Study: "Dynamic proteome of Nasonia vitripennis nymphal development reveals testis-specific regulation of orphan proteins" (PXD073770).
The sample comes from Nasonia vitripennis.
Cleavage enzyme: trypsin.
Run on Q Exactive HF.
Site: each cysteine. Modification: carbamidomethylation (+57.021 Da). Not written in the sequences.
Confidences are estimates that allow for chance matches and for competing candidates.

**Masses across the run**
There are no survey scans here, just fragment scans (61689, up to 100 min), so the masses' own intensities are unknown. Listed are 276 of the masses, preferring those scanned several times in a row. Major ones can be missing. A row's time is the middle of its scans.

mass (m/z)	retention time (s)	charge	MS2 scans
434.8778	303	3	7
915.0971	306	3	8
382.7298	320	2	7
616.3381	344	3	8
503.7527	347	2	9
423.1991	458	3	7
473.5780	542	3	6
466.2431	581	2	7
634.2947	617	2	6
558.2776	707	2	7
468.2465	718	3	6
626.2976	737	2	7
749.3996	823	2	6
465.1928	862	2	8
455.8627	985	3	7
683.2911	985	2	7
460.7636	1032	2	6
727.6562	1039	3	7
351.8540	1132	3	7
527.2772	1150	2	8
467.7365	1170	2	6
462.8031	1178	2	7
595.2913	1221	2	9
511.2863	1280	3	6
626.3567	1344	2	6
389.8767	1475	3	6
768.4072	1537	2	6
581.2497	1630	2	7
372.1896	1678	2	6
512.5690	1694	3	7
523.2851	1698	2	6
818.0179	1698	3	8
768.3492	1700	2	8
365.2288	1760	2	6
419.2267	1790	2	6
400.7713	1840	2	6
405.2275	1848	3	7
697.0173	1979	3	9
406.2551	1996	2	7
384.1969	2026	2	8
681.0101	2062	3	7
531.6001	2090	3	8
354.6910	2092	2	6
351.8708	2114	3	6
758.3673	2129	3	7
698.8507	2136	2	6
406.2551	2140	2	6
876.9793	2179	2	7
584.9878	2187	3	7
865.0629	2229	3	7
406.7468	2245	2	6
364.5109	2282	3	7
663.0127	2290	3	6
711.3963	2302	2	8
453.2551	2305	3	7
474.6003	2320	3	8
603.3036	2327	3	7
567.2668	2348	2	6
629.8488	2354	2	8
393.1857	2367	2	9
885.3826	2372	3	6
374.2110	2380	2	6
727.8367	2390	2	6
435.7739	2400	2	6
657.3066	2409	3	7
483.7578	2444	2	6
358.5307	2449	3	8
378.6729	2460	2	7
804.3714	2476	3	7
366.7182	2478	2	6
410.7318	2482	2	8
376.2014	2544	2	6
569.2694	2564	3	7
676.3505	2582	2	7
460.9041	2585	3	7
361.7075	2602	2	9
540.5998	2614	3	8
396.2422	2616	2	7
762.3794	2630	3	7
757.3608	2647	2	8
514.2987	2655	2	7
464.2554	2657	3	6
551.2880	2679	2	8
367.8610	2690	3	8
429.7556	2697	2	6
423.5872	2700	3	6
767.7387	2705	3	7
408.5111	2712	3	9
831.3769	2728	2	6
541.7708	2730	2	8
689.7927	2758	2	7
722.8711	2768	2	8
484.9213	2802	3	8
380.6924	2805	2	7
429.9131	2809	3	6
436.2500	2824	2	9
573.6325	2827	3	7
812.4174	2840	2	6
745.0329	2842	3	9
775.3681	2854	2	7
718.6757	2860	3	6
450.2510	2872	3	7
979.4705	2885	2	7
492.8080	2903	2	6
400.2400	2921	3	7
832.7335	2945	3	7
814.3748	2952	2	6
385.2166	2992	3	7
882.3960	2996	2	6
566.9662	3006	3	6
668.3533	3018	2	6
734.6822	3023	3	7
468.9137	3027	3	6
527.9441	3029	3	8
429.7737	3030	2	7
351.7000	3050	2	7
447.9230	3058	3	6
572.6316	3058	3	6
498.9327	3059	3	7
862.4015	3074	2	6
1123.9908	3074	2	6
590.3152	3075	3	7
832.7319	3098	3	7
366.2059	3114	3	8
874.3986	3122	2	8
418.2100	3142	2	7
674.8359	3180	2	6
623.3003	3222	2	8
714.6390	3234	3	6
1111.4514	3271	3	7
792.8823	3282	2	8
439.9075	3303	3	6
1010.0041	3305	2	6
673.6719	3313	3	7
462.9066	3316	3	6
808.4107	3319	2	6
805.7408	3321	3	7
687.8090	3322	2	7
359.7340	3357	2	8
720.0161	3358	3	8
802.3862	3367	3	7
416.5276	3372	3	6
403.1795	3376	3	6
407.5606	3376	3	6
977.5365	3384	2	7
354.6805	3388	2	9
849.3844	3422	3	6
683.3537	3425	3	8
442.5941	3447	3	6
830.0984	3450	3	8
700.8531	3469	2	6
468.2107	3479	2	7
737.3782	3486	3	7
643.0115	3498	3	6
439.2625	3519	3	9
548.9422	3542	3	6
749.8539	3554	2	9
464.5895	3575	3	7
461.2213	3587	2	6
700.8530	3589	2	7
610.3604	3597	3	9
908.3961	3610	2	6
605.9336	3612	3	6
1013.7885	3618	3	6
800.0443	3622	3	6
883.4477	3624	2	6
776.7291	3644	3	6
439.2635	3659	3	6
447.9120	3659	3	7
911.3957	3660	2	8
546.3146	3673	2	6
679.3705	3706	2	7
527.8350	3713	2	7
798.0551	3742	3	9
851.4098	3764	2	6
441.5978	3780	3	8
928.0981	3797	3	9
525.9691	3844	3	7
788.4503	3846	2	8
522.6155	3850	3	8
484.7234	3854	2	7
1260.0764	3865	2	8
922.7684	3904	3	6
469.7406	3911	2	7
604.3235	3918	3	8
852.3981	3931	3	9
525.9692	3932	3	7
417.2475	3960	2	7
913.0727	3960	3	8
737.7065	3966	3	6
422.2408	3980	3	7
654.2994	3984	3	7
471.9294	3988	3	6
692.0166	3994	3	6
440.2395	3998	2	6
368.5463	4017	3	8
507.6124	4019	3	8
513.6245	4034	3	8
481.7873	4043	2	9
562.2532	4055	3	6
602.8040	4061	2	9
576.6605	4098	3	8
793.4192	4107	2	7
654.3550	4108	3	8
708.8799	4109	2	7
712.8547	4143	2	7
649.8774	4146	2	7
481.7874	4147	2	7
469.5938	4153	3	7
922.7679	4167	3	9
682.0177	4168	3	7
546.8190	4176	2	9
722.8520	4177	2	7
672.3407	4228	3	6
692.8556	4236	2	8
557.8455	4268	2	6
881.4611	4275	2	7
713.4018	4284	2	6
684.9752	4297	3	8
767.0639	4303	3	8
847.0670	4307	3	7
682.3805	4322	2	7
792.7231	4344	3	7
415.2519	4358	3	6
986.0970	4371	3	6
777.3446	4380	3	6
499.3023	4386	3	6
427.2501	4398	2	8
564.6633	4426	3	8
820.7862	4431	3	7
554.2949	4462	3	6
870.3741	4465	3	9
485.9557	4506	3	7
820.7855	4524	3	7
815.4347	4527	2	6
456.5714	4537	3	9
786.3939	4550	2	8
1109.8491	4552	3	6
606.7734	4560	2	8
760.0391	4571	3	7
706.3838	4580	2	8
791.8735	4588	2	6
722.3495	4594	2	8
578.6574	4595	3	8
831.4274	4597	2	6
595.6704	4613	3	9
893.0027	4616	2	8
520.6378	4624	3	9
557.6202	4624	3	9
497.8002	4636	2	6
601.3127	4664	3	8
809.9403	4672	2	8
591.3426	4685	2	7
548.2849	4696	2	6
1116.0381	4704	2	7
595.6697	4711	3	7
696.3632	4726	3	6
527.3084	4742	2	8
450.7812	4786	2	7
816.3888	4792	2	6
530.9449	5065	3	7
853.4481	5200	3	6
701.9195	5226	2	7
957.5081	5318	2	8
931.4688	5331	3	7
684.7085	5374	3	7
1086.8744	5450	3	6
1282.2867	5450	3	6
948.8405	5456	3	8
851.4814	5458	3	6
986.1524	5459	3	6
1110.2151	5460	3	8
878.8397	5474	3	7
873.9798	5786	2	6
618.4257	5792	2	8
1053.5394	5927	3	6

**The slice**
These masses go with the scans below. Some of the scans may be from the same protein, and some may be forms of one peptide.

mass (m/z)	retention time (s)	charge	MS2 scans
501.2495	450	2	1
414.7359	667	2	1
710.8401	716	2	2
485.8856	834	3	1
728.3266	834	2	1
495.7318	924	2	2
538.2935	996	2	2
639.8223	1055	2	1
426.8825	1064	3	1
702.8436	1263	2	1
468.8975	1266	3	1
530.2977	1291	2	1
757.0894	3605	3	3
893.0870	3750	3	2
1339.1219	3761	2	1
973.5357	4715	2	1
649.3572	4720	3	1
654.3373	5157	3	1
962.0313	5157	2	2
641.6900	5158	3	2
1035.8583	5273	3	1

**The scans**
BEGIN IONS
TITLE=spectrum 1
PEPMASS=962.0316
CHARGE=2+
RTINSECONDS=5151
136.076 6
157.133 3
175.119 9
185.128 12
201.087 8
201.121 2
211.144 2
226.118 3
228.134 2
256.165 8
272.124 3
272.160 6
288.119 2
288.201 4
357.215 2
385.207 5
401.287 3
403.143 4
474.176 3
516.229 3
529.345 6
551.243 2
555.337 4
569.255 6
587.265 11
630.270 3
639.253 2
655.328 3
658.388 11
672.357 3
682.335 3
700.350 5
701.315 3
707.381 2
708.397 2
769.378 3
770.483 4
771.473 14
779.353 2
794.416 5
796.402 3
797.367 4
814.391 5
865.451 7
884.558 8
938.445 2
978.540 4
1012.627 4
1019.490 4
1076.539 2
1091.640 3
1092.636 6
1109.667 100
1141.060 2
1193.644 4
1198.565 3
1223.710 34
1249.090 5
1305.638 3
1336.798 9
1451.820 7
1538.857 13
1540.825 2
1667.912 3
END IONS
Identified fragments: y1 +R = 175.12, y2 +L = 288.20, y3 +L = 401.29, y4 +Q = 529.35, y5 +E = 658.39, y6 +L = 771.47, y7 +L = 884.56, y9 +PQ = 1109.67, y9++ = 555.34, y10 +N = 1223.71, y11 +L = 1336.80, y12 +D = 1451.82, y13 +S = 1538.86, b2 +LA = 185.13, b3 +A = 256.17, b4 +E = 385.21, b6 +SD = 587.27, b7 +L = 700.35, b8 +N = 814.39, y9-NH3 = 1092.64, b6-H2O = 569.26, b7-H2O = 682.34, b8-NH3 = 797.37, a2 = 157.13, a4 = 357.22, a7 = 672.36, internal AE = 201.09, internal PQ = 226.12, internal LN = 228.13, internal AAE = 272.12, internal AES = 288.12, internal AESD = 403.14
Putative peptide: LAAESDLNPQLLEQLLR (99%)
Protein: Cuticle protein 6 (A0A7M7HEC3)

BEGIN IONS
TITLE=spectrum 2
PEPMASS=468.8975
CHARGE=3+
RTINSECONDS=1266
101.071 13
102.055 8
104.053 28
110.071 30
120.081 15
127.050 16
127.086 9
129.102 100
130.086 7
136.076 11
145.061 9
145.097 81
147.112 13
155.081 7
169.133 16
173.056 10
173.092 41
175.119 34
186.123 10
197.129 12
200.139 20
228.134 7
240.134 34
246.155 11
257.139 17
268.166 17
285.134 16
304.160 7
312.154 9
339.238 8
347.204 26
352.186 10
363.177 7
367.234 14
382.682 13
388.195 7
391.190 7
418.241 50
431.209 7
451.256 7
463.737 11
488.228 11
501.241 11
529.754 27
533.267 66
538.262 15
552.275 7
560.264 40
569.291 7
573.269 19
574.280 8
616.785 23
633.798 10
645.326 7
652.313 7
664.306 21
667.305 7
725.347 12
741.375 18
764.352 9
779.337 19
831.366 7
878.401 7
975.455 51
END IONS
Identified fragments: y1 +R = 175.12, y2 +A = 246.16, y3 +T = 347.20, y4 +A = 418.24, y5 +D = 533.27, y6 +M = 664.31, y7 +D = 779.34, y8 +V = 878.40, y9 +P = 975.46, y9++ = 488.23, y10++ +K = 552.28, y12++ +AE = 652.31, b2 +TA = 173.09, b7 = 741.38, b2-H2O = 155.08, a2 = 145.10, internal PV-CO = 169.13, internal PV = 197.13, internal PVD = 312.15, immonium E = 102.06, immonium M = 104.05
Putative peptide: TAEKPVDMDATAR (99%)
Protein: Cuticle protein 6 (A0A7M7HEC3)

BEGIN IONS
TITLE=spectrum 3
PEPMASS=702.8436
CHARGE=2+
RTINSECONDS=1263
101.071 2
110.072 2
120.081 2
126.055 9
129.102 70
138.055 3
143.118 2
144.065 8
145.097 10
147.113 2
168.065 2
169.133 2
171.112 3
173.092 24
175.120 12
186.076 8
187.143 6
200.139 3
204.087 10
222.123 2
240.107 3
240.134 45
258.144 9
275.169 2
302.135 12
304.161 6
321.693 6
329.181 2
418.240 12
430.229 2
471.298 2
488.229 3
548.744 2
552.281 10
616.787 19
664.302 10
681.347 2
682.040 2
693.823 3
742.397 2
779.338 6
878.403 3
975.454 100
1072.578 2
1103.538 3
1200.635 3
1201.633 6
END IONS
The same neutral mass as scan 2, in a different charge state and at about the same time. Recurring here: scan 2's y1, y4, y6, y7, y8, y9, y9++ and y10++.
Identified fragments: y1 +R = 175.12, y4 +ATA = 418.24, y6 +MD = 664.30, y7 +D = 779.34, y8 +V = 878.40, y9 +P = 975.45, y9++ = 488.23, y10 +K = 1103.54, y10++ = 552.28, b2 +TA = 173.09, b3 +E = 302.14, b4 +K = 430.23, a2 = 145.10, internal EK-H2O = 240.13, internal EK = 258.14, internal AEK = 329.18
Putative peptide: TAEKPVDMDATAR (99%)
Protein: Cuticle protein 6 (A0A7M7HEC3)

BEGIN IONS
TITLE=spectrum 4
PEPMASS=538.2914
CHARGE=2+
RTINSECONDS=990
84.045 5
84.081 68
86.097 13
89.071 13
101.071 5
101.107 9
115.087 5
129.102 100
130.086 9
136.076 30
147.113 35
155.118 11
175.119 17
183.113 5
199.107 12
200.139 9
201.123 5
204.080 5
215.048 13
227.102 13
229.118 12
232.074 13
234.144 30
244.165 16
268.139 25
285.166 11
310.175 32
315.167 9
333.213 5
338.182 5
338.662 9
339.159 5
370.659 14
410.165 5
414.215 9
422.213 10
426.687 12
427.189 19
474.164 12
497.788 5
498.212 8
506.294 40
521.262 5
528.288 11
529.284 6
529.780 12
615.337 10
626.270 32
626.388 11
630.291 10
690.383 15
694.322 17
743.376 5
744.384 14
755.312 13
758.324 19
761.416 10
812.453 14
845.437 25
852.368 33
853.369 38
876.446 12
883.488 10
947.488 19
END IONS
Identified fragments: y1 +K = 147.11, y2 +S = 234.14, y3 +V = 333.21, y6 +PM[+15.9949]I = 690.38, y7 +A = 761.42, y8 +D = 876.45, y9 +A = 947.49, b2 +KA = 200.14, b3 +D = 315.17, b6 +APM[+15.9949] = 630.29, b7 +I = 743.38, y1-H2O = 129.10, y1-NH3 = 130.09, y6-CH4SO = 626.39, y8-CH4SO = 812.45, y9-CH4SO = 883.49, b2-NH3 = 183.11, a1 = 101.11, precursor-CH4SO++ = 506.29, precursor-H2O++ = 529.28, precursor-NH3++ = 529.78, immonium K-NH3 = 84.08, immonium L/I = 86.10
Putative peptide: KADAPM[+15.9949]IVSK (90%)
Protein: Cuticle protein 6 (A0A7M7HEC3)

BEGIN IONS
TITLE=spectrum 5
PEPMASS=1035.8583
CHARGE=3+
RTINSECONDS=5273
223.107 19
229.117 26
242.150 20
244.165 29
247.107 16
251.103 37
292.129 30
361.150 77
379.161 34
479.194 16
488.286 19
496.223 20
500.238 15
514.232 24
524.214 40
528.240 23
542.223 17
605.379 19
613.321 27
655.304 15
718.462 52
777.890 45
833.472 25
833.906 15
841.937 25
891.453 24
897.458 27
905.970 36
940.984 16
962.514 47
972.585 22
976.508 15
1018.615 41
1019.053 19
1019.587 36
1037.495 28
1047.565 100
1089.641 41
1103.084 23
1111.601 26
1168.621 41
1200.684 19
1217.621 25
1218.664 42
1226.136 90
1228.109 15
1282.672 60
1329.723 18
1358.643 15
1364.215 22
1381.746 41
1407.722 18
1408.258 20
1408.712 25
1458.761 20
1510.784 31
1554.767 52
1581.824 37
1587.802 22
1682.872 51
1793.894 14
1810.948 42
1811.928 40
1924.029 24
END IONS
Identified fragments: y5 = 605.38, y6 +L = 718.46, y9 +GKD = 1018.62, y10 +A = 1089.64, y12 +YE = 1381.75, y13 +E = 1510.78, y14 +A = 1581.82, y15 +T = 1682.87, y15++ = 841.94, y16 +Q = 1810.95, y16++ = 905.97, y17 +I = 1924.03, y17++ = 962.51, y18++ +L = 1019.05, y19++ +G = 1047.57, y20++ +Q = 1111.60, y21++ +N = 1168.62, y22++ +D = 1226.14, y23++ +I = 1282.67, y24++ +Y = 1364.22, y25++ +S = 1407.72, b3 +GAY = 292.13, b4 +S = 379.16, b5 +Y = 542.22, b6 +I = 655.30, y11-H2O = 1200.68, y16-NH3 = 1793.89, y16-NH3++ = 897.46, y20-NH3++ = 1103.08, y22-NH3++ = 1217.62, b4-H2O = 361.15, b5-H2O = 524.21, a5 = 514.23, internal YS-CO = 223.11, internal ID = 229.12, internal IQ = 242.15, internal YS = 251.10
Putative peptide: GAYSYIDNQGLIQTAEYEAGKDLGFLIR (99%)
Protein: Cuticle protein 6 (A0A7M7HEC3)

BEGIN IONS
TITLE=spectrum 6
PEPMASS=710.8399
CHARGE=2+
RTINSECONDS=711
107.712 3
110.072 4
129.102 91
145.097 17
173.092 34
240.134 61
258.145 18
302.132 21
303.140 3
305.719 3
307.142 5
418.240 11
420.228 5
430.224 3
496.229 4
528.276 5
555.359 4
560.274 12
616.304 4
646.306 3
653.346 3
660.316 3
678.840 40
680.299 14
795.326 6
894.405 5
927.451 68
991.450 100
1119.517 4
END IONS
Against scan 3, the neutral mass is about 15.99 Da heavier. Shared peaks include scan 3's b2, b3, b4 and y4. Moved by the same mass, divided by the ion's charge: that scan's y6 to 680.30, y7 to 795.33, y8 to 894.41, y9 to 991.45, y9++ to 496.23.
Identified fragments: y4 = 418.24, y6 +M[+15.9949]D = 680.30, y7 +D = 795.33, y8 +V = 894.41, y9 +P = 991.45, y9++ = 496.23, y10++ +K = 560.27, y12++ +AE = 660.32, b2 +TA = 173.09, b3 +E = 302.13, b4 +K = 430.22, y6-CH4SO = 616.30, y9-CH4SO = 927.45, y10-CH4SO++ = 528.28, a2 = 145.10, precursor-CH4SO++ = 678.84, internal EK-H2O = 240.13, internal EK = 258.15
Putative peptide: TAEKPVDM[+15.9949]DATAR (99%)
Protein: Cuticle protein 6 (A0A7M7HEC3)

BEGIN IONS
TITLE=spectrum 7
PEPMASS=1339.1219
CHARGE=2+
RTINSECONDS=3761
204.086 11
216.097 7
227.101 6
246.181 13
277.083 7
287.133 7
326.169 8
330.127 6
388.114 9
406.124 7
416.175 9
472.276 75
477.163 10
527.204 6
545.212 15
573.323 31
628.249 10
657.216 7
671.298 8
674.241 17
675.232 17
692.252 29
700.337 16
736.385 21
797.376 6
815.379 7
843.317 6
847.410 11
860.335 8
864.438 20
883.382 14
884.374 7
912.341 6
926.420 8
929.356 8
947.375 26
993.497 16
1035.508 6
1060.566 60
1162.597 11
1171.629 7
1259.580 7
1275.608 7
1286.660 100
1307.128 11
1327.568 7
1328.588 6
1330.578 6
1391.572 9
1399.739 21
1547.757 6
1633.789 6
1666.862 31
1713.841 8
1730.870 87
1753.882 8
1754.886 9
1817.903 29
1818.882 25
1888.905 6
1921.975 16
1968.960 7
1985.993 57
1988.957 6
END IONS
Identified fragments: y2 +VK = 246.18, y4 +PE = 472.28, y5 +T = 573.32, y6 +Y = 736.39, y7 +Q = 864.44, y9 +PV = 1060.57, y11 +PE = 1286.66, y12 +L = 1399.74, y14 +SM[+15.9949] = 1633.79, y15 +P = 1730.87, y16 +S = 1817.90, y17 +A = 1888.91, y18 +P = 1985.99, y18++ = 993.50, b2 +TN = 216.10, b3 +A = 287.13, b4 +E = 416.18, b5 +E = 545.21, b6 +M[+15.9949] = 692.25, b8 +PA = 860.34, b9 +S = 947.38, b13 = 1391.57, y7-NH3 = 847.41, y15-CH4SO = 1666.86, y15-NH3 = 1713.84, y18-CH4SO = 1921.98, y18-NH3 = 1968.96, b5-H2O = 527.20, b6-H2O = 674.24, b6-NH3 = 675.23, b8-NH3 = 843.32, b9-CH4SO = 883.38, b9-H2O = 929.36, internal PE = 227.10, internal EM[+15.9949] = 277.08, internal EPV = 326.17, internal AEE = 330.13, internal EEM[+15.9949]-H2O = 388.11, internal EEM[+15.9949] = 406.12, internal AEEM[+15.9949] = 477.16
Putative peptide: TNAEEM[+15.9949]PASPSM[+15.9949]LPEPVQYTPEVK (99%)
Protein: Cuticle protein 6 (A0A7M7HEC3)

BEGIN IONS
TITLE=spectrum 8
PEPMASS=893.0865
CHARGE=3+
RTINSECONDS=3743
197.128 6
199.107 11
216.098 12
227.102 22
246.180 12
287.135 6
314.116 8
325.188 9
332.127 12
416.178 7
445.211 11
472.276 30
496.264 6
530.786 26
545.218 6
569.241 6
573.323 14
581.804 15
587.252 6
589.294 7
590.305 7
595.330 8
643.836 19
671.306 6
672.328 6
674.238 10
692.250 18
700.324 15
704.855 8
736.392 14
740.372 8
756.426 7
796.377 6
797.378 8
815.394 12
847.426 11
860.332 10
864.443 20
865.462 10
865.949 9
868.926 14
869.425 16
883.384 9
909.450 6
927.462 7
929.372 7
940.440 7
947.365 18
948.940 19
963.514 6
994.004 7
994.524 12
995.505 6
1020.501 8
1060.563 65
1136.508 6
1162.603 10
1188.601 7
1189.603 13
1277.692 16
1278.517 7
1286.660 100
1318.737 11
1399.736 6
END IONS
The same neutral mass as scan 7, at another charge and at about the same time. Shared peaks include that scan's y2, y4, y5, y6, y7, y9, y11 and y12.
Identified fragments: y2 +VK = 246.18, y4 +PE = 472.28, y5 +T = 573.32, y6 +Y = 736.39, y7 +Q = 864.44, y8 +V = 963.51, y9 +P = 1060.56, y9++ = 530.79, y10 +E = 1189.60, y11 +P = 1286.66, y11++ = 643.84, y12 +L = 1399.74, y15++ +PSM[+15.9949] = 865.95, y16++ +S = 909.45, b2 +TN = 216.10, b3 +A = 287.14, b4 +E = 416.18, b5 +E = 545.22, b6 +M[+15.9949] = 692.25, b8 +PA = 860.33, b9 +S = 947.37, y7-NH3 = 847.43, b6-H2O = 674.24, b9-CH4SO = 883.38, b9-H2O = 929.37, internal PV = 197.13, internal TP = 199.11, internal PE = 227.10, internal PSM[+15.9949]-H2O = 314.12, internal PVQ = 325.19, internal PSM[+15.9949] = 332.13, internal PSM[+15.9949]L = 445.21, internal PASPSM[+15.9949] = 587.25, internal PVQYT = 589.29, internal PSM[+15.9949]LPE = 671.31
Putative peptide: TNAEEM[+15.9949]PASPSM[+15.9949]LPEPVQYTPEVK (99%)
Protein: Cuticle protein 6 (A0A7M7HEC3)

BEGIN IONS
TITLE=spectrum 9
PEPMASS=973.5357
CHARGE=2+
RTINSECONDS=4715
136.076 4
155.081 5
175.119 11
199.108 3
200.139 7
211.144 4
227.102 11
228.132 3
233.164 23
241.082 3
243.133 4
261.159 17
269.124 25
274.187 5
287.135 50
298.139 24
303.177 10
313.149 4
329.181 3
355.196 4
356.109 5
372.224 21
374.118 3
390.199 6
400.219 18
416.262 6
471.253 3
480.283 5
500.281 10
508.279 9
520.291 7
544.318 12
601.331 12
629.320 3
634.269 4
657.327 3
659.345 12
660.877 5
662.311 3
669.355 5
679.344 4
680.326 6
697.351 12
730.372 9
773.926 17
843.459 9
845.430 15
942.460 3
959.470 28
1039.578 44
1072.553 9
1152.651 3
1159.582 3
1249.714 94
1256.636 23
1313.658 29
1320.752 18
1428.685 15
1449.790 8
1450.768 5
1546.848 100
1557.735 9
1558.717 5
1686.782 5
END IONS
Identified fragments: y1 +R = 175.12, y2 +V = 274.19, y4 +PE = 500.28, y5 +T = 601.33, y6 +E = 730.37, y7 +I = 843.46, y9 +PV = 1039.58, y9++ = 520.29, y10 +L = 1152.65, y11 +P = 1249.71, y12 +A = 1320.75, y12++ = 660.88, y13 +E = 1449.79, y14 +P = 1546.85, y14++ = 773.93, b3 +ATN = 287.14, b4 +L = 400.22, b7 +PEA = 697.35, b2-H2O = 155.08, b3-H2O = 269.12, b7-H2O = 679.34, b7-NH3 = 680.33, a4 = 372.22, a7 = 669.36, internal TP = 199.11, internal NL-CO = 200.14, internal LP = 211.14, internal PE = 227.10, internal NL = 228.13, internal IE = 243.13, internal PEA = 298.14, internal TNL = 329.18, internal PEAPL = 508.28
Putative peptide: ATNLPEAPLPVIETPEVR (99%)
Protein: Cuticle protein 6 (A0A7M7HEC3)
Probable second peptide in the scan: FLEEDGPSLNWDQIQR (2+, m/z 973.97): b2 = 261.16, y2 = 303.18, b3 = 390.20, y3 = 416.26, y4 = 544.32, b5 = 634.27, y5 = 659.35, y6 = 845.43, y7 = 959.47, y8 = 1072.55, y9 = 1159.58, y10 = 1256.64, y11 = 1313.66, y12 = 1428.69, y13 = 1557.74

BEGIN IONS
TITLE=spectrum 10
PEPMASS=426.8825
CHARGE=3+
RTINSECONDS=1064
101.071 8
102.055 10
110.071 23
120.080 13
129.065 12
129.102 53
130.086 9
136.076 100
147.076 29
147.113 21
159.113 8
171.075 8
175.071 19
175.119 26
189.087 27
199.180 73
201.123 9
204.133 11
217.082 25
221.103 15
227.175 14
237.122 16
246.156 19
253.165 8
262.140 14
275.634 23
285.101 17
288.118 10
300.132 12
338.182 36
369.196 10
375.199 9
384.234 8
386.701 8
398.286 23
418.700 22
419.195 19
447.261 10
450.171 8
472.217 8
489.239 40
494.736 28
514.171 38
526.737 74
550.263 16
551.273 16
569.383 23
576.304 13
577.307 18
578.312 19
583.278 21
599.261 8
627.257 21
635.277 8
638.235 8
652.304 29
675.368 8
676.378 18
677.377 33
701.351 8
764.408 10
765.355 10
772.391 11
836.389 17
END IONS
Identified fragments: y1 +K = 147.11, y2 +G = 204.13, y6 = 765.36, y7 +A = 836.39, y7++ = 418.70, y9++ +SE = 526.74, y10++ +L = 583.28, b2 +LL = 227.18, y1-H2O = 129.10, y1-NH3 = 130.09, y7-CH4SO = 772.39, y7-CH4SO++ = 386.70, y9-CH4SO++ = 494.74, a2 = 199.18, internal SEA = 288.12, immonium E = 102.06
Putative peptide: LLSEAEM[+15.9949]REGK (99%)
Protein: Cuticle protein 6 (A0A7M7HEC3)
Probable second peptide in the scan: M[+15.9949]HNDIYNEAR (3+, m/z 426.86): y1 = 175.12, y2 = 246.16, b2 = 285.10, y3 = 375.20, y4 = 489.24, b4 = 514.17, b5 = 627.26, y5 = 652.30

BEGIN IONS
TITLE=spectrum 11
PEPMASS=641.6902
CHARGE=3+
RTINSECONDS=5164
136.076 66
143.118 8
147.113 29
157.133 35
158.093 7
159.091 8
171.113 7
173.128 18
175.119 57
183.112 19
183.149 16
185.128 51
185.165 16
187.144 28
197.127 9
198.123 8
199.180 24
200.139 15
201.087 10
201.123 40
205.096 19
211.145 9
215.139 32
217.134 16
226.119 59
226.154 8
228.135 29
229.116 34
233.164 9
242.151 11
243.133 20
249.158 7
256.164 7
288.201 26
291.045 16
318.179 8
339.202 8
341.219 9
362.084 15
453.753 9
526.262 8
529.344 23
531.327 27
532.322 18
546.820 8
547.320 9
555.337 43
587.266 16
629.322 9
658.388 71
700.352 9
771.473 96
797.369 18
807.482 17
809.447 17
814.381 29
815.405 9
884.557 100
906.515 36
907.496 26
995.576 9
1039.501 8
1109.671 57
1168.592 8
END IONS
The same neutral mass as scan 1, in a different charge state and at about the same time. Shared peaks include scan 1's y1, y2, y4, y5, y6, y7, y9 and y9++.
Identified fragments: y1 +R = 175.12, y2 +L = 288.20, y4 +QL = 529.34, y5 +E = 658.39, y6 +L = 771.47, y7 +L = 884.56, y9 +PQ = 1109.67, y9++ = 555.34, b2 +LA = 185.13, b3 +A = 256.16, b6 +ESD = 587.27, b7 +L = 700.35, b8 +N = 814.38, b10 +PQ = 1039.50, y1-NH3 = 158.09, y8-NH3 = 995.58, y9-NH3++ = 546.82, b8-NH3 = 797.37, a2 = 157.13, internal PQ-CO = 198.12, internal LN-CO = 200.14, internal AE = 201.09, internal DL-CO = 201.12, internal LE-CO = 215.14, internal PQ = 226.12, internal LN = 228.14, internal DL = 229.12, internal QL = 242.15, internal LE = 243.13, internal PQL = 339.20, y9-NH3++ iso1 = 547.32
Putative peptide: LAAESDLNPQLLEQLLR (99%)
Protein: Cuticle protein 6 (A0A7M7HEC3)

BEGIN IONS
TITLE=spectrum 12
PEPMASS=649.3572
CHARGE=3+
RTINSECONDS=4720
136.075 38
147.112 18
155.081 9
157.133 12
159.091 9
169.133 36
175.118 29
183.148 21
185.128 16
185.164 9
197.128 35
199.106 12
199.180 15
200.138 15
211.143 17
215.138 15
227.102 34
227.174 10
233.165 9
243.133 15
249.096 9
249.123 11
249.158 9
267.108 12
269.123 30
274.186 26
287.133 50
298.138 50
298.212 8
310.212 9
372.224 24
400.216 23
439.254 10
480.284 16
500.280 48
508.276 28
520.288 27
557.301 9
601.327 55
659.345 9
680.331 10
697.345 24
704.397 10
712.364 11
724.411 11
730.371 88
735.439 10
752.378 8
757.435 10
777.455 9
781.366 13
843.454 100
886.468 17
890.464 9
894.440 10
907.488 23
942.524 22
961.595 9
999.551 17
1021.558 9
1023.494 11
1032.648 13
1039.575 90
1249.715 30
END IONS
The same neutral mass as scan 9, at another charge and at about the same time. Recurring here: scan 9's y2, y4, y5, y6, y7, y9, y9++ and y11.
Identified fragments: y1 +R = 175.12, y2 +V = 274.19, y4 +PE = 500.28, y5 +T = 601.33, y6 +E = 730.37, y7 +I = 843.45, y8 +V = 942.52, y9 +P = 1039.58, y9++ = 520.29, y11 +PL = 1249.72, b3 +ATN = 287.13, b4 +L = 400.22, b7 +PEA = 697.35, b9 +PL = 907.49, y6-H2O = 712.36, y9-H2O = 1021.56, b2-H2O = 155.08, b3-H2O = 269.12, b9-NH3 = 890.46, a4 = 372.22, internal PV-CO = 169.13, internal LP-CO = 183.15, internal PV = 197.13, internal TP = 199.11, internal LP = 211.14, internal IE-CO = 215.14, internal PE = 227.10, internal IE = 243.13, internal PEA = 298.14, internal LPV = 310.21, internal PVIE = 439.25, internal PEAPL = 508.28
Putative peptide: ATNLPEAPLPVIETPEVR (99%)
Protein: Cuticle protein 6 (A0A7M7HEC3)

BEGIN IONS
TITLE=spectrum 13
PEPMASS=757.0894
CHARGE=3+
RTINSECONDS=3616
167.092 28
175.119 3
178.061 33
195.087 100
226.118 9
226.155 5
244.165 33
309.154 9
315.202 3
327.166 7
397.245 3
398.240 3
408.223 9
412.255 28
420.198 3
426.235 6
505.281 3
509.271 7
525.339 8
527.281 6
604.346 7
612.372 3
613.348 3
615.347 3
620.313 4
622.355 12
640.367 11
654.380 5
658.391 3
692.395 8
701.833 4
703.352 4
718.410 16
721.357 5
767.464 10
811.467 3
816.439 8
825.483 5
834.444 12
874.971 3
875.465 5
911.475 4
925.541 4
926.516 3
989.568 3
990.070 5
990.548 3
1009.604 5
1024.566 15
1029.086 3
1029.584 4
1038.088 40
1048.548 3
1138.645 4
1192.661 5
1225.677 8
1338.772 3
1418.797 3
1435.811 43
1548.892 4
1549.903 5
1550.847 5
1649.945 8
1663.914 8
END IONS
Identified fragments: y2 +PK = 244.17, y3 +A = 315.20, y4 +P = 412.26, y5 +I = 525.34, y6 +E = 654.38, y7 +L = 767.46, y9 +NK = 1009.60, y10 +E = 1138.65, y11 +S = 1225.68, y12 +L = 1338.77, y13 +P = 1435.81, y13++ = 718.41, y14 +L = 1548.89, y15 +T = 1649.95, y15++ = 825.48, y17++ +TV = 925.54, y19++ +GA = 989.57, y20++ +P = 1038.09, y20+++ = 692.40, b2 +GH = 195.09, b5 +PGA = 420.20, b7 +TV = 620.31, b8 +T = 721.36, b9 +L = 834.44, y2-H2O = 226.16, y13-NH3 = 1418.80, y20-H2O++ = 1029.09, y20-NH3++ = 1029.58, b8-H2O = 703.35, b9-H2O = 816.44, a2 = 167.09, internal PGA = 226.12, internal PGAT = 327.17, internal PGATV = 426.24, internal PGATVT = 527.28, y19++ iso1 = 990.07, y14 iso1 = 1549.90
Putative peptide: GHPGATVTLPLSENKLEIPAPK (99%)
Protein: Cuticle protein 6 (A0A7M7HEC3)

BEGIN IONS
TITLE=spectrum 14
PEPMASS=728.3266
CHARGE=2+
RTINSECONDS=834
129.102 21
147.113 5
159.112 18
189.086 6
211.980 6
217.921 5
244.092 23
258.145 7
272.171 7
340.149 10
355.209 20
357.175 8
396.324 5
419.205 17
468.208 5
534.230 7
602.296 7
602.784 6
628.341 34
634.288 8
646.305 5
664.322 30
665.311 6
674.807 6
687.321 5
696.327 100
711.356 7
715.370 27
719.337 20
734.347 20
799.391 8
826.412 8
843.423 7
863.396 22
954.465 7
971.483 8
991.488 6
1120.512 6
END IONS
Identified fragments: y2 +PR = 272.17, y3 +M[+15.9949] = 419.21, y4 +D = 534.23, y6 +SI = 734.35, y7 +E = 863.40, y8 +K = 991.49, y9 +E = 1120.51, y10++ +M[+15.9949] = 634.29, b2 +TS = 189.09, y3-CH4SO = 355.21, y7-CH4SO = 799.39, precursor-CH4SO++ = 696.33
Putative peptide: TSM[+15.9949]EKESIDM[+15.9949]PR (99%)
Protein: Cuticle protein 6 (A0A7M7HEC3)
Probable second peptide in the scan: QDLQQQSPQQQK (2+, m/z 728.36): y1 = 147.11, b2 = 244.09, b3 = 357.18, y5 = 628.34, y6 = 715.37, y7 = 843.42, y8 = 971.48

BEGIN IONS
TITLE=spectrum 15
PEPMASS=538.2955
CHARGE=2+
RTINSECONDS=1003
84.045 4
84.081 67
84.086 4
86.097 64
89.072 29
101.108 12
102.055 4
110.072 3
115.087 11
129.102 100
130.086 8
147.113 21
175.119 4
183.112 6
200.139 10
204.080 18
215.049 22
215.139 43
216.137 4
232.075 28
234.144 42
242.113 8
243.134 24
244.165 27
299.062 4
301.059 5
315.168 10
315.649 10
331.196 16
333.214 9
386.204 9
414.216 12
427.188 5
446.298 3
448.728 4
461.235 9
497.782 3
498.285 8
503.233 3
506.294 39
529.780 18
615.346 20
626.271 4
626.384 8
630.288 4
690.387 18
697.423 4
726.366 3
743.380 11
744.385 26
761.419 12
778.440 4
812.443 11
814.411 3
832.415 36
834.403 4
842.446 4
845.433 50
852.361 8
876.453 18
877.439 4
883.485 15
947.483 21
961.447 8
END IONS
The same precursor as scan 4 and at about the same time. Shared peaks include scan 4's b7, y1, y2, y3, y6, y7, y8 and y9.
Identified fragments: y1 +K = 147.11, y2 +S = 234.14, y3 +V = 333.21, y4 +I = 446.30, y6 +PM[+15.9949] = 690.39, y7 +A = 761.42, y8 +D = 876.45, y9 +A = 947.48, b2 +KA = 200.14, b3 +D = 315.17, b4 +A = 386.20, b6 +PM[+15.9949] = 630.29, b6++ = 315.65, b7 +I = 743.38, b8 +V = 842.45, y1-H2O = 129.10, y1-NH3 = 130.09, y2-H2O = 216.14, y6-CH4SO = 626.38, y7-CH4SO = 697.42, y7-NH3 = 744.39, y9-CH4SO = 883.49, b2-NH3 = 183.11, a1 = 101.11, precursor-CH4SO++ = 506.29, precursor-NH3++ = 529.78, immonium K-NH3 = 84.08, immonium L/I = 86.10
Putative peptide: KADAPM[+15.9949]IVSK (99%)
Protein: Cuticle protein 6 (A0A7M7HEC3)

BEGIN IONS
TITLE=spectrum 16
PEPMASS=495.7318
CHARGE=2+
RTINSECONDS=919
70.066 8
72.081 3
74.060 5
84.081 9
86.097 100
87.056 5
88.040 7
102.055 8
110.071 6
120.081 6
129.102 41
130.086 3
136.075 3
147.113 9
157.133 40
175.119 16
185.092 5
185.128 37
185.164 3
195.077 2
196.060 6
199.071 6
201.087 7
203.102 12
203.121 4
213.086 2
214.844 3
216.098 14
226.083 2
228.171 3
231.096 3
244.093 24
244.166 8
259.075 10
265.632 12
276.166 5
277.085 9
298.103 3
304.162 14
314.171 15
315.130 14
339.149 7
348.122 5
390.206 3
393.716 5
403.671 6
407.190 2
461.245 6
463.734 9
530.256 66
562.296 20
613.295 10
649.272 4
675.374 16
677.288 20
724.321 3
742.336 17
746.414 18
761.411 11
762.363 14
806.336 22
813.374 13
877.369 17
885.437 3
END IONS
Identified fragments: y1 +R = 175.12, y2 +E = 304.16, y4 +PE = 530.26, y4++ = 265.63, y5 +M[+15.9949] = 677.29, y5++ = 339.15, y6 +E = 806.34, y6++ = 403.67, y7 +A = 877.37, b2 +IA = 185.13, b3 +E = 314.17, y5-CH4SO = 613.30, y6-CH4SO = 742.34, y7-CH4SO = 813.37, a2 = 157.13, precursor-CH4SO++ = 463.73, internal AE = 201.09, internal EM[+15.9949]-H2O = 259.08, internal EM[+15.9949] = 277.09, internal AEM[+15.9949] = 348.12, immonium P = 70.07, immonium L/I = 86.10, immonium E = 102.06
Putative peptide: IAEM[+15.9949]PEER (99%)
Protein: Cuticle protein 6 (A0A7M7HEC3)

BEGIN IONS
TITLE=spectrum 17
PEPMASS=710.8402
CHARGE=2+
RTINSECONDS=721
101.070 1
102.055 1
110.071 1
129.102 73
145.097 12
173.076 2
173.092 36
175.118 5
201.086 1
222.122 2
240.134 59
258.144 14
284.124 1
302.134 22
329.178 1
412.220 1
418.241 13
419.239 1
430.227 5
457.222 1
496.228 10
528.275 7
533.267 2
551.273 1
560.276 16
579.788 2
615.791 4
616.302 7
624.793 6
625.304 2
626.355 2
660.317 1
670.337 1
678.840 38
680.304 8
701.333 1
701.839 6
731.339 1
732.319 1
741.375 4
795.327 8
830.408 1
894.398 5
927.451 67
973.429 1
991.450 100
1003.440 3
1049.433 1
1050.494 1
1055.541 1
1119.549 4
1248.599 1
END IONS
The same precursor as scan 6 and at about the same time. Recurring here: that scan's y4, y6, y7, y8, y9, y9++, y10++ and y12++.
Identified fragments: y1 +R = 175.12, y4 +ATA = 418.24, y5 +D = 533.27, y6 +M[+15.9949] = 680.30, y7 +D = 795.33, y8 +V = 894.40, y9 +P = 991.45, y9++ = 496.23, y10 +K = 1119.55, y10++ = 560.28, y11 +E = 1248.60, y11++ = 624.79, y12++ +A = 660.32, b2 +TA = 173.09, b3 +E = 302.13, b4 +K = 430.23, b6 +PV = 626.36, b7 +D = 741.38, b9 +M[+15.9949]D = 1003.44, y6-CH4SO = 616.30, y9-CH4SO = 927.45, y9-H2O = 973.43, y10-CH4SO = 1055.54, y10-CH4SO++ = 528.28, y10-H2O++ = 551.27, y11-H2O++ = 615.79, b3-H2O = 284.12, b4-H2O = 412.22, a2 = 145.10, precursor-CH4SO++ = 678.84, precursor-H2O++ = 701.84, internal AE = 201.09, internal EK-H2O = 240.13, internal EK = 258.14, immonium E = 102.06
Putative peptide: TAEKPVDM[+15.9949]DATAR (99%)
Protein: Cuticle protein 6 (A0A7M7HEC3)

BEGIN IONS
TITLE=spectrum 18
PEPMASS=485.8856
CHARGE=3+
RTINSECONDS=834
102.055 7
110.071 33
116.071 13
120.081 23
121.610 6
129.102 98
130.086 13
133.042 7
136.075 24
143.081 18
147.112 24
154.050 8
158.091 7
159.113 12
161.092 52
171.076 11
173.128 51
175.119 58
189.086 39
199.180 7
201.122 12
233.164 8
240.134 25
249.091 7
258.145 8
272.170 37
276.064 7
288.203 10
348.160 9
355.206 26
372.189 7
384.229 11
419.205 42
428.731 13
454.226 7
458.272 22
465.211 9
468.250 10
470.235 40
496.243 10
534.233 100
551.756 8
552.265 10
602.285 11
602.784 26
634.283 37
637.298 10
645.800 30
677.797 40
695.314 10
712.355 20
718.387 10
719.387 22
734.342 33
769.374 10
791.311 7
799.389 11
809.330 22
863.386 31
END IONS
Same neutral mass as scan 14, in a different charge state and at about the same time. The peaks in common include scan 14's b2, y2, y3, y4, y6, y7 and y10++.
Identified fragments: y1 +R = 175.12, y2 +P = 272.17, y3 +M[+15.9949] = 419.21, y4 +D = 534.23, y6 +SI = 734.34, y7 +E = 863.39, y8++ +K = 496.24, y10++ +M[+15.9949]E = 634.28, y11++ +S = 677.80, b2 +TS = 189.09, b7 = 809.33, y1-NH3 = 158.09, y3-CH4SO = 355.21, y4-CH4SO = 470.24, y7-CH4SO = 799.39, y9-H2O++ = 551.76, y10-CH4SO++ = 602.29, y11-CH4SO++ = 645.80, b2-H2O = 171.08, b7-H2O = 791.31, a2 = 161.09, internal SI-CO = 173.13, internal SI = 201.12, internal EK-H2O = 240.13, internal EK = 258.15, immonium E = 102.06
Putative peptide: TSM[+15.9949]EKESIDM[+15.9949]PR (99%)
Protein: Cuticle protein 6 (A0A7M7HEC3)

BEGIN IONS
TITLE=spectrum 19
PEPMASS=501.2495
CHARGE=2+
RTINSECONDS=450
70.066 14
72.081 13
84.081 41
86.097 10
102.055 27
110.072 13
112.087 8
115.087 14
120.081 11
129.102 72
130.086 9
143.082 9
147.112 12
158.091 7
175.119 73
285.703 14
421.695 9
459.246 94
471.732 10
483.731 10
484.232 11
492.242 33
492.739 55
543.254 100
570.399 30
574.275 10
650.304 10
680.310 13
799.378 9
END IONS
Identified fragments: y1 +R = 175.12, y3 +HF = 459.25, y4 +D = 574.28, b2 +AA = 143.08, b5 +RED = 543.25, b6 +H = 680.31, y1-NH3 = 158.09, y6-NH3++ = 421.70, a2 = 115.09, precursor-H2O++ = 492.24, precursor-NH3++ = 492.74, immonium E = 102.06, immonium H = 110.07, immonium R-NH3 = 112.09, immonium F = 120.08
Putative peptide: AAREDHFR (99%)
Protein: Cuticle protein 6 (A0A7M7HEC3)

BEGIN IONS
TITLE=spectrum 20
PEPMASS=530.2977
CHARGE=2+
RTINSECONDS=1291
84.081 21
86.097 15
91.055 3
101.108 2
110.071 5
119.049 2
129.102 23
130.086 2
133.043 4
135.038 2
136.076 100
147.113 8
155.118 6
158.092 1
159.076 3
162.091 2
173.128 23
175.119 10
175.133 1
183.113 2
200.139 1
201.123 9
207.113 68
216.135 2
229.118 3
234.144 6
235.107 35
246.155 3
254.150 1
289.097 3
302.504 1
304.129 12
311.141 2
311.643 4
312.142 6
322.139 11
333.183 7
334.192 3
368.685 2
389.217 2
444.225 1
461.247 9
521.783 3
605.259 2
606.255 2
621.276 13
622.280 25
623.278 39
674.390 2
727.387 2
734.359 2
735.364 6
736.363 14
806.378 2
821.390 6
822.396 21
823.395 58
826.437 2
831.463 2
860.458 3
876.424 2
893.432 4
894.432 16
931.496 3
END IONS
Relative to scan 4, this peptide measures about 15.99 Da lighter. Shared peaks include scan 4's b2, y1 and y2. Shifted by that mass: that scan's b7 to 727.39, y6 to 674.39, y8 to 860.46, y9 to 931.50.
Identified fragments: y1 +K = 147.11, y2 +S = 234.14, y6 = 674.39, y8 +DA = 860.46, y9 +A = 931.50, b2 +KA = 200.14, b7 = 727.39, b8 +V = 826.44, y1-H2O = 129.10, y1-NH3 = 130.09, y2-H2O = 216.14, b2-NH3 = 183.11, a1 = 101.11, precursor-NH3++ = 521.78, immonium K-NH3 = 84.08, immonium L/I = 86.10
Putative peptide: KADAPMIVSK (90%)
Protein: Cuticle protein 6 (A0A7M7HEC3)

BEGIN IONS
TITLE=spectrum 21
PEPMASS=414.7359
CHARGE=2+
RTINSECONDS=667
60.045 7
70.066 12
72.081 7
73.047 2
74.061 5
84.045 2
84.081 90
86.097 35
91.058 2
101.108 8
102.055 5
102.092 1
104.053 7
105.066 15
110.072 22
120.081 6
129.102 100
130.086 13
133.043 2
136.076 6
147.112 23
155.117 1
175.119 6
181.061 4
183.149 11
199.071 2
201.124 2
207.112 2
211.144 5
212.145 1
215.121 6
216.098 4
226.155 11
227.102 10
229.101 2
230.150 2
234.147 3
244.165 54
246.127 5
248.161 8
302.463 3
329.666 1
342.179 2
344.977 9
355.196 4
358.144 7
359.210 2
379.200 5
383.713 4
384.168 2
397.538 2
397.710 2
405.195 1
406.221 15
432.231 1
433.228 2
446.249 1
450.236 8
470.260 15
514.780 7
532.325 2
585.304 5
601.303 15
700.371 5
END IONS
Identified fragments: y1 +K = 147.11, y2 +P = 244.17, y4 +PE = 470.26, y5 +M = 601.30, y6 +V = 700.37, b3 +KVM = 359.21, b5 +PE = 585.30, y1-H2O = 129.10, y1-NH3 = 130.09, y2-H2O = 226.16, y3-H2O = 355.20, b2-NH3 = 211.14, a1 = 101.11, precursor-NH3++ = 406.22, internal MPE = 358.14, immonium P = 70.07, immonium V = 72.08, immonium E-H2O = 84.05, immonium K-NH3 = 84.08, immonium E = 102.06, immonium M = 104.05
Putative peptide: KVMPEPK (99%)
Protein: Cuticle protein 6 (A0A7M7HEC3)

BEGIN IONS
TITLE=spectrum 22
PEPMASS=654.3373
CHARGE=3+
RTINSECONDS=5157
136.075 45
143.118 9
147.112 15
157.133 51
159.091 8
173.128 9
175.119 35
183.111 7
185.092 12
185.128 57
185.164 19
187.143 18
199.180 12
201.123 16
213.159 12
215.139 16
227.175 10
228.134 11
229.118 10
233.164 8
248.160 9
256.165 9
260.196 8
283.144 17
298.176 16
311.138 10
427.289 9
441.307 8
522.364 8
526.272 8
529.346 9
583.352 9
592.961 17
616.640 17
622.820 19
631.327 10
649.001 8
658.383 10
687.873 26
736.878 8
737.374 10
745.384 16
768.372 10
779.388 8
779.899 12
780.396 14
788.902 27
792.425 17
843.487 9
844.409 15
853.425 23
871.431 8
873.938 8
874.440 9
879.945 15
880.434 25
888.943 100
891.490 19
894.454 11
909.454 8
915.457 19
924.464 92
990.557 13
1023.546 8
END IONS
Compared with scan 11, this peptide measures about 37.94 Da heavier. Recurring here: that scan's b2, b3, y1 and y4.
Identified fragments: y1 +R = 175.12, y4 +QLL = 529.35, y10++ = 631.33, y11++ +L = 687.87, y12++ +D = 745.38, y13++ +S = 788.90, y14++ +E = 853.43, y15++ +A = 888.94, y15+++ = 592.96, y16++ +A = 924.46, y16+++ = 616.64, b2 +LA = 185.13, b3 +A = 256.17, y10-NH3++ = 622.82, y12-NH3++ = 736.88, y13-H2O++ = 779.90, y13-NH3++ = 780.40, y15-H2O++ = 879.95, y15-NH3++ = 880.43, y16-H2O++ = 915.46, a2 = 157.13, internal LL-CO = 199.18, internal DL-CO = 201.12, internal LL = 227.18, internal LN = 228.13, internal DL = 229.12, y12-NH3++ iso1 = 737.37
Putative peptide: LAAESDLNPQLLEQLLR and a calcium ion in place of two protons (+37.947 Da), position not fixed by the fragments (90%)
Protein: Cuticle protein 6 (A0A7M7HEC3)

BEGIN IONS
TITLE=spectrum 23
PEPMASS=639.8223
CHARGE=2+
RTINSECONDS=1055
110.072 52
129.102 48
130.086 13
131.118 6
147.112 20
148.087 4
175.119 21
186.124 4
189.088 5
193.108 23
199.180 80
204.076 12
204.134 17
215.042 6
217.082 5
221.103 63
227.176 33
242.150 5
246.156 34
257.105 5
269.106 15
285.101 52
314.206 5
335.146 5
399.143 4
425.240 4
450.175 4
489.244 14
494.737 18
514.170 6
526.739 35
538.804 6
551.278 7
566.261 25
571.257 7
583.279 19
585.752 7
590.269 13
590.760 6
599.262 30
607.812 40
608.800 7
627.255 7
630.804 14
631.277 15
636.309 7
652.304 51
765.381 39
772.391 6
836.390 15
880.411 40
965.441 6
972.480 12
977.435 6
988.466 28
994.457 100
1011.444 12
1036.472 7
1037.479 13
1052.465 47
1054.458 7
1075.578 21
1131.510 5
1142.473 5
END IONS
The same neutral mass as scan 10, in a different charge state and at about the same time. The peaks in common include scan 10's b2, y1, y2, y7, y9++ and y10++.
Identified fragments: y1 +K = 147.11, y2 +G = 204.13, y5 +M[+15.9949]RE = 636.31, y7 +AE = 836.39, y8 +E = 965.44, y9 +S = 1052.47, y9++ = 526.74, y10++ +L = 583.28, b2 +LL = 227.18, b3 +S = 314.21, y1-H2O = 129.10, y1-NH3 = 130.09, y2-H2O = 186.12, y7-CH4SO = 772.39, y9-CH4SO = 988.47, y9-CH4SO++ = 494.74, y10-CH4SO++ = 551.28, b4-H2O = 425.24, a2 = 199.18
Putative peptide: LLSEAEM[+15.9949]REGK (99%)
Protein: Cuticle protein 6 (A0A7M7HEC3)
Probable second peptide in the scan: M[+15.9949]HNDIYNEAR (2+, m/z 639.78): y1 = 175.12, y2 = 246.16, b2 = 285.10, b3 = 399.14, y4 = 489.24, b4 = 514.17, b5 = 627.26, y5 = 652.30, y7 = 880.41, y8 = 994.46, y9 = 1131.51

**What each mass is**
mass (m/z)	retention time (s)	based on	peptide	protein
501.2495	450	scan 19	AAREDHFR	Cuticle protein 6 (A0A7M7HEC3)
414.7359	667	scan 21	KVMPEPK	Cuticle protein 6 (A0A7M7HEC3)
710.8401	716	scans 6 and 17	TAEKPVDM[+15.9949]DATAR	Cuticle protein 6 (A0A7M7HEC3)
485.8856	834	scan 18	TSM[+15.9949]EKESIDM[+15.9949]PR	Cuticle protein 6 (A0A7M7HEC3)
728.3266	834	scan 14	TSM[+15.9949]EKESIDM[+15.9949]PR	Cuticle protein 6 (A0A7M7HEC3)
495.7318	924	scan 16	IAEM[+15.9949]PEER	Cuticle protein 6 (A0A7M7HEC3)
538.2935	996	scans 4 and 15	KADAPM[+15.9949]IVSK	Cuticle protein 6 (A0A7M7HEC3)
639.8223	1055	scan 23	LLSEAEM[+15.9949]REGK	Cuticle protein 6 (A0A7M7HEC3)
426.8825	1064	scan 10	LLSEAEM[+15.9949]REGK	Cuticle protein 6 (A0A7M7HEC3)
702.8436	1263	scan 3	TAEKPVDMDATAR	Cuticle protein 6 (A0A7M7HEC3)
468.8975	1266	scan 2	TAEKPVDMDATAR	Cuticle protein 6 (A0A7M7HEC3)
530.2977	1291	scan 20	KADAPMIVSK	Cuticle protein 6 (A0A7M7HEC3)
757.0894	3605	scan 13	GHPGATVTLPLSENKLEIPAPK	Cuticle protein 6 (A0A7M7HEC3)
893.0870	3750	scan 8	TNAEEM[+15.9949]PASPSM[+15.9949]LPEPVQYTPEVK	Cuticle protein 6 (A0A7M7HEC3)
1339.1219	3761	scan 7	TNAEEM[+15.9949]PASPSM[+15.9949]LPEPVQYTPEVK	Cuticle protein 6 (A0A7M7HEC3)
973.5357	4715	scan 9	ATNLPEAPLPVIETPEVR	Cuticle protein 6 (A0A7M7HEC3)
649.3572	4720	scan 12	ATNLPEAPLPVIETPEVR	Cuticle protein 6 (A0A7M7HEC3)
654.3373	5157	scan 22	LAAESDLNPQLLEQLLR + a calcium ion in place of two protons (+37.947 Da) (site open)	Cuticle protein 6 (A0A7M7HEC3)
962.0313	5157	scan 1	LAAESDLNPQLLEQLLR	Cuticle protein 6 (A0A7M7HEC3)
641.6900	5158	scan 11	LAAESDLNPQLLEQLLR	Cuticle protein 6 (A0A7M7HEC3)
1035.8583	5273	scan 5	GAYSYIDNQGLIQTAEYEAGKDLGFLIR	Cuticle protein 6 (A0A7M7HEC3)

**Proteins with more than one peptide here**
- Scans 1, 2, 3, 4, 5, 6, 7, 8, 9, 10, 11, 12, 13, 14, 15, 16, 17, 18, 19, 20, 21, 22 and 23: 12 peptides of Cuticle protein 6 (A0A7M7HEC3). These scans cover residues 55-100, 109-119, 148-184, 205-236 and 244-295 of its 483 residues.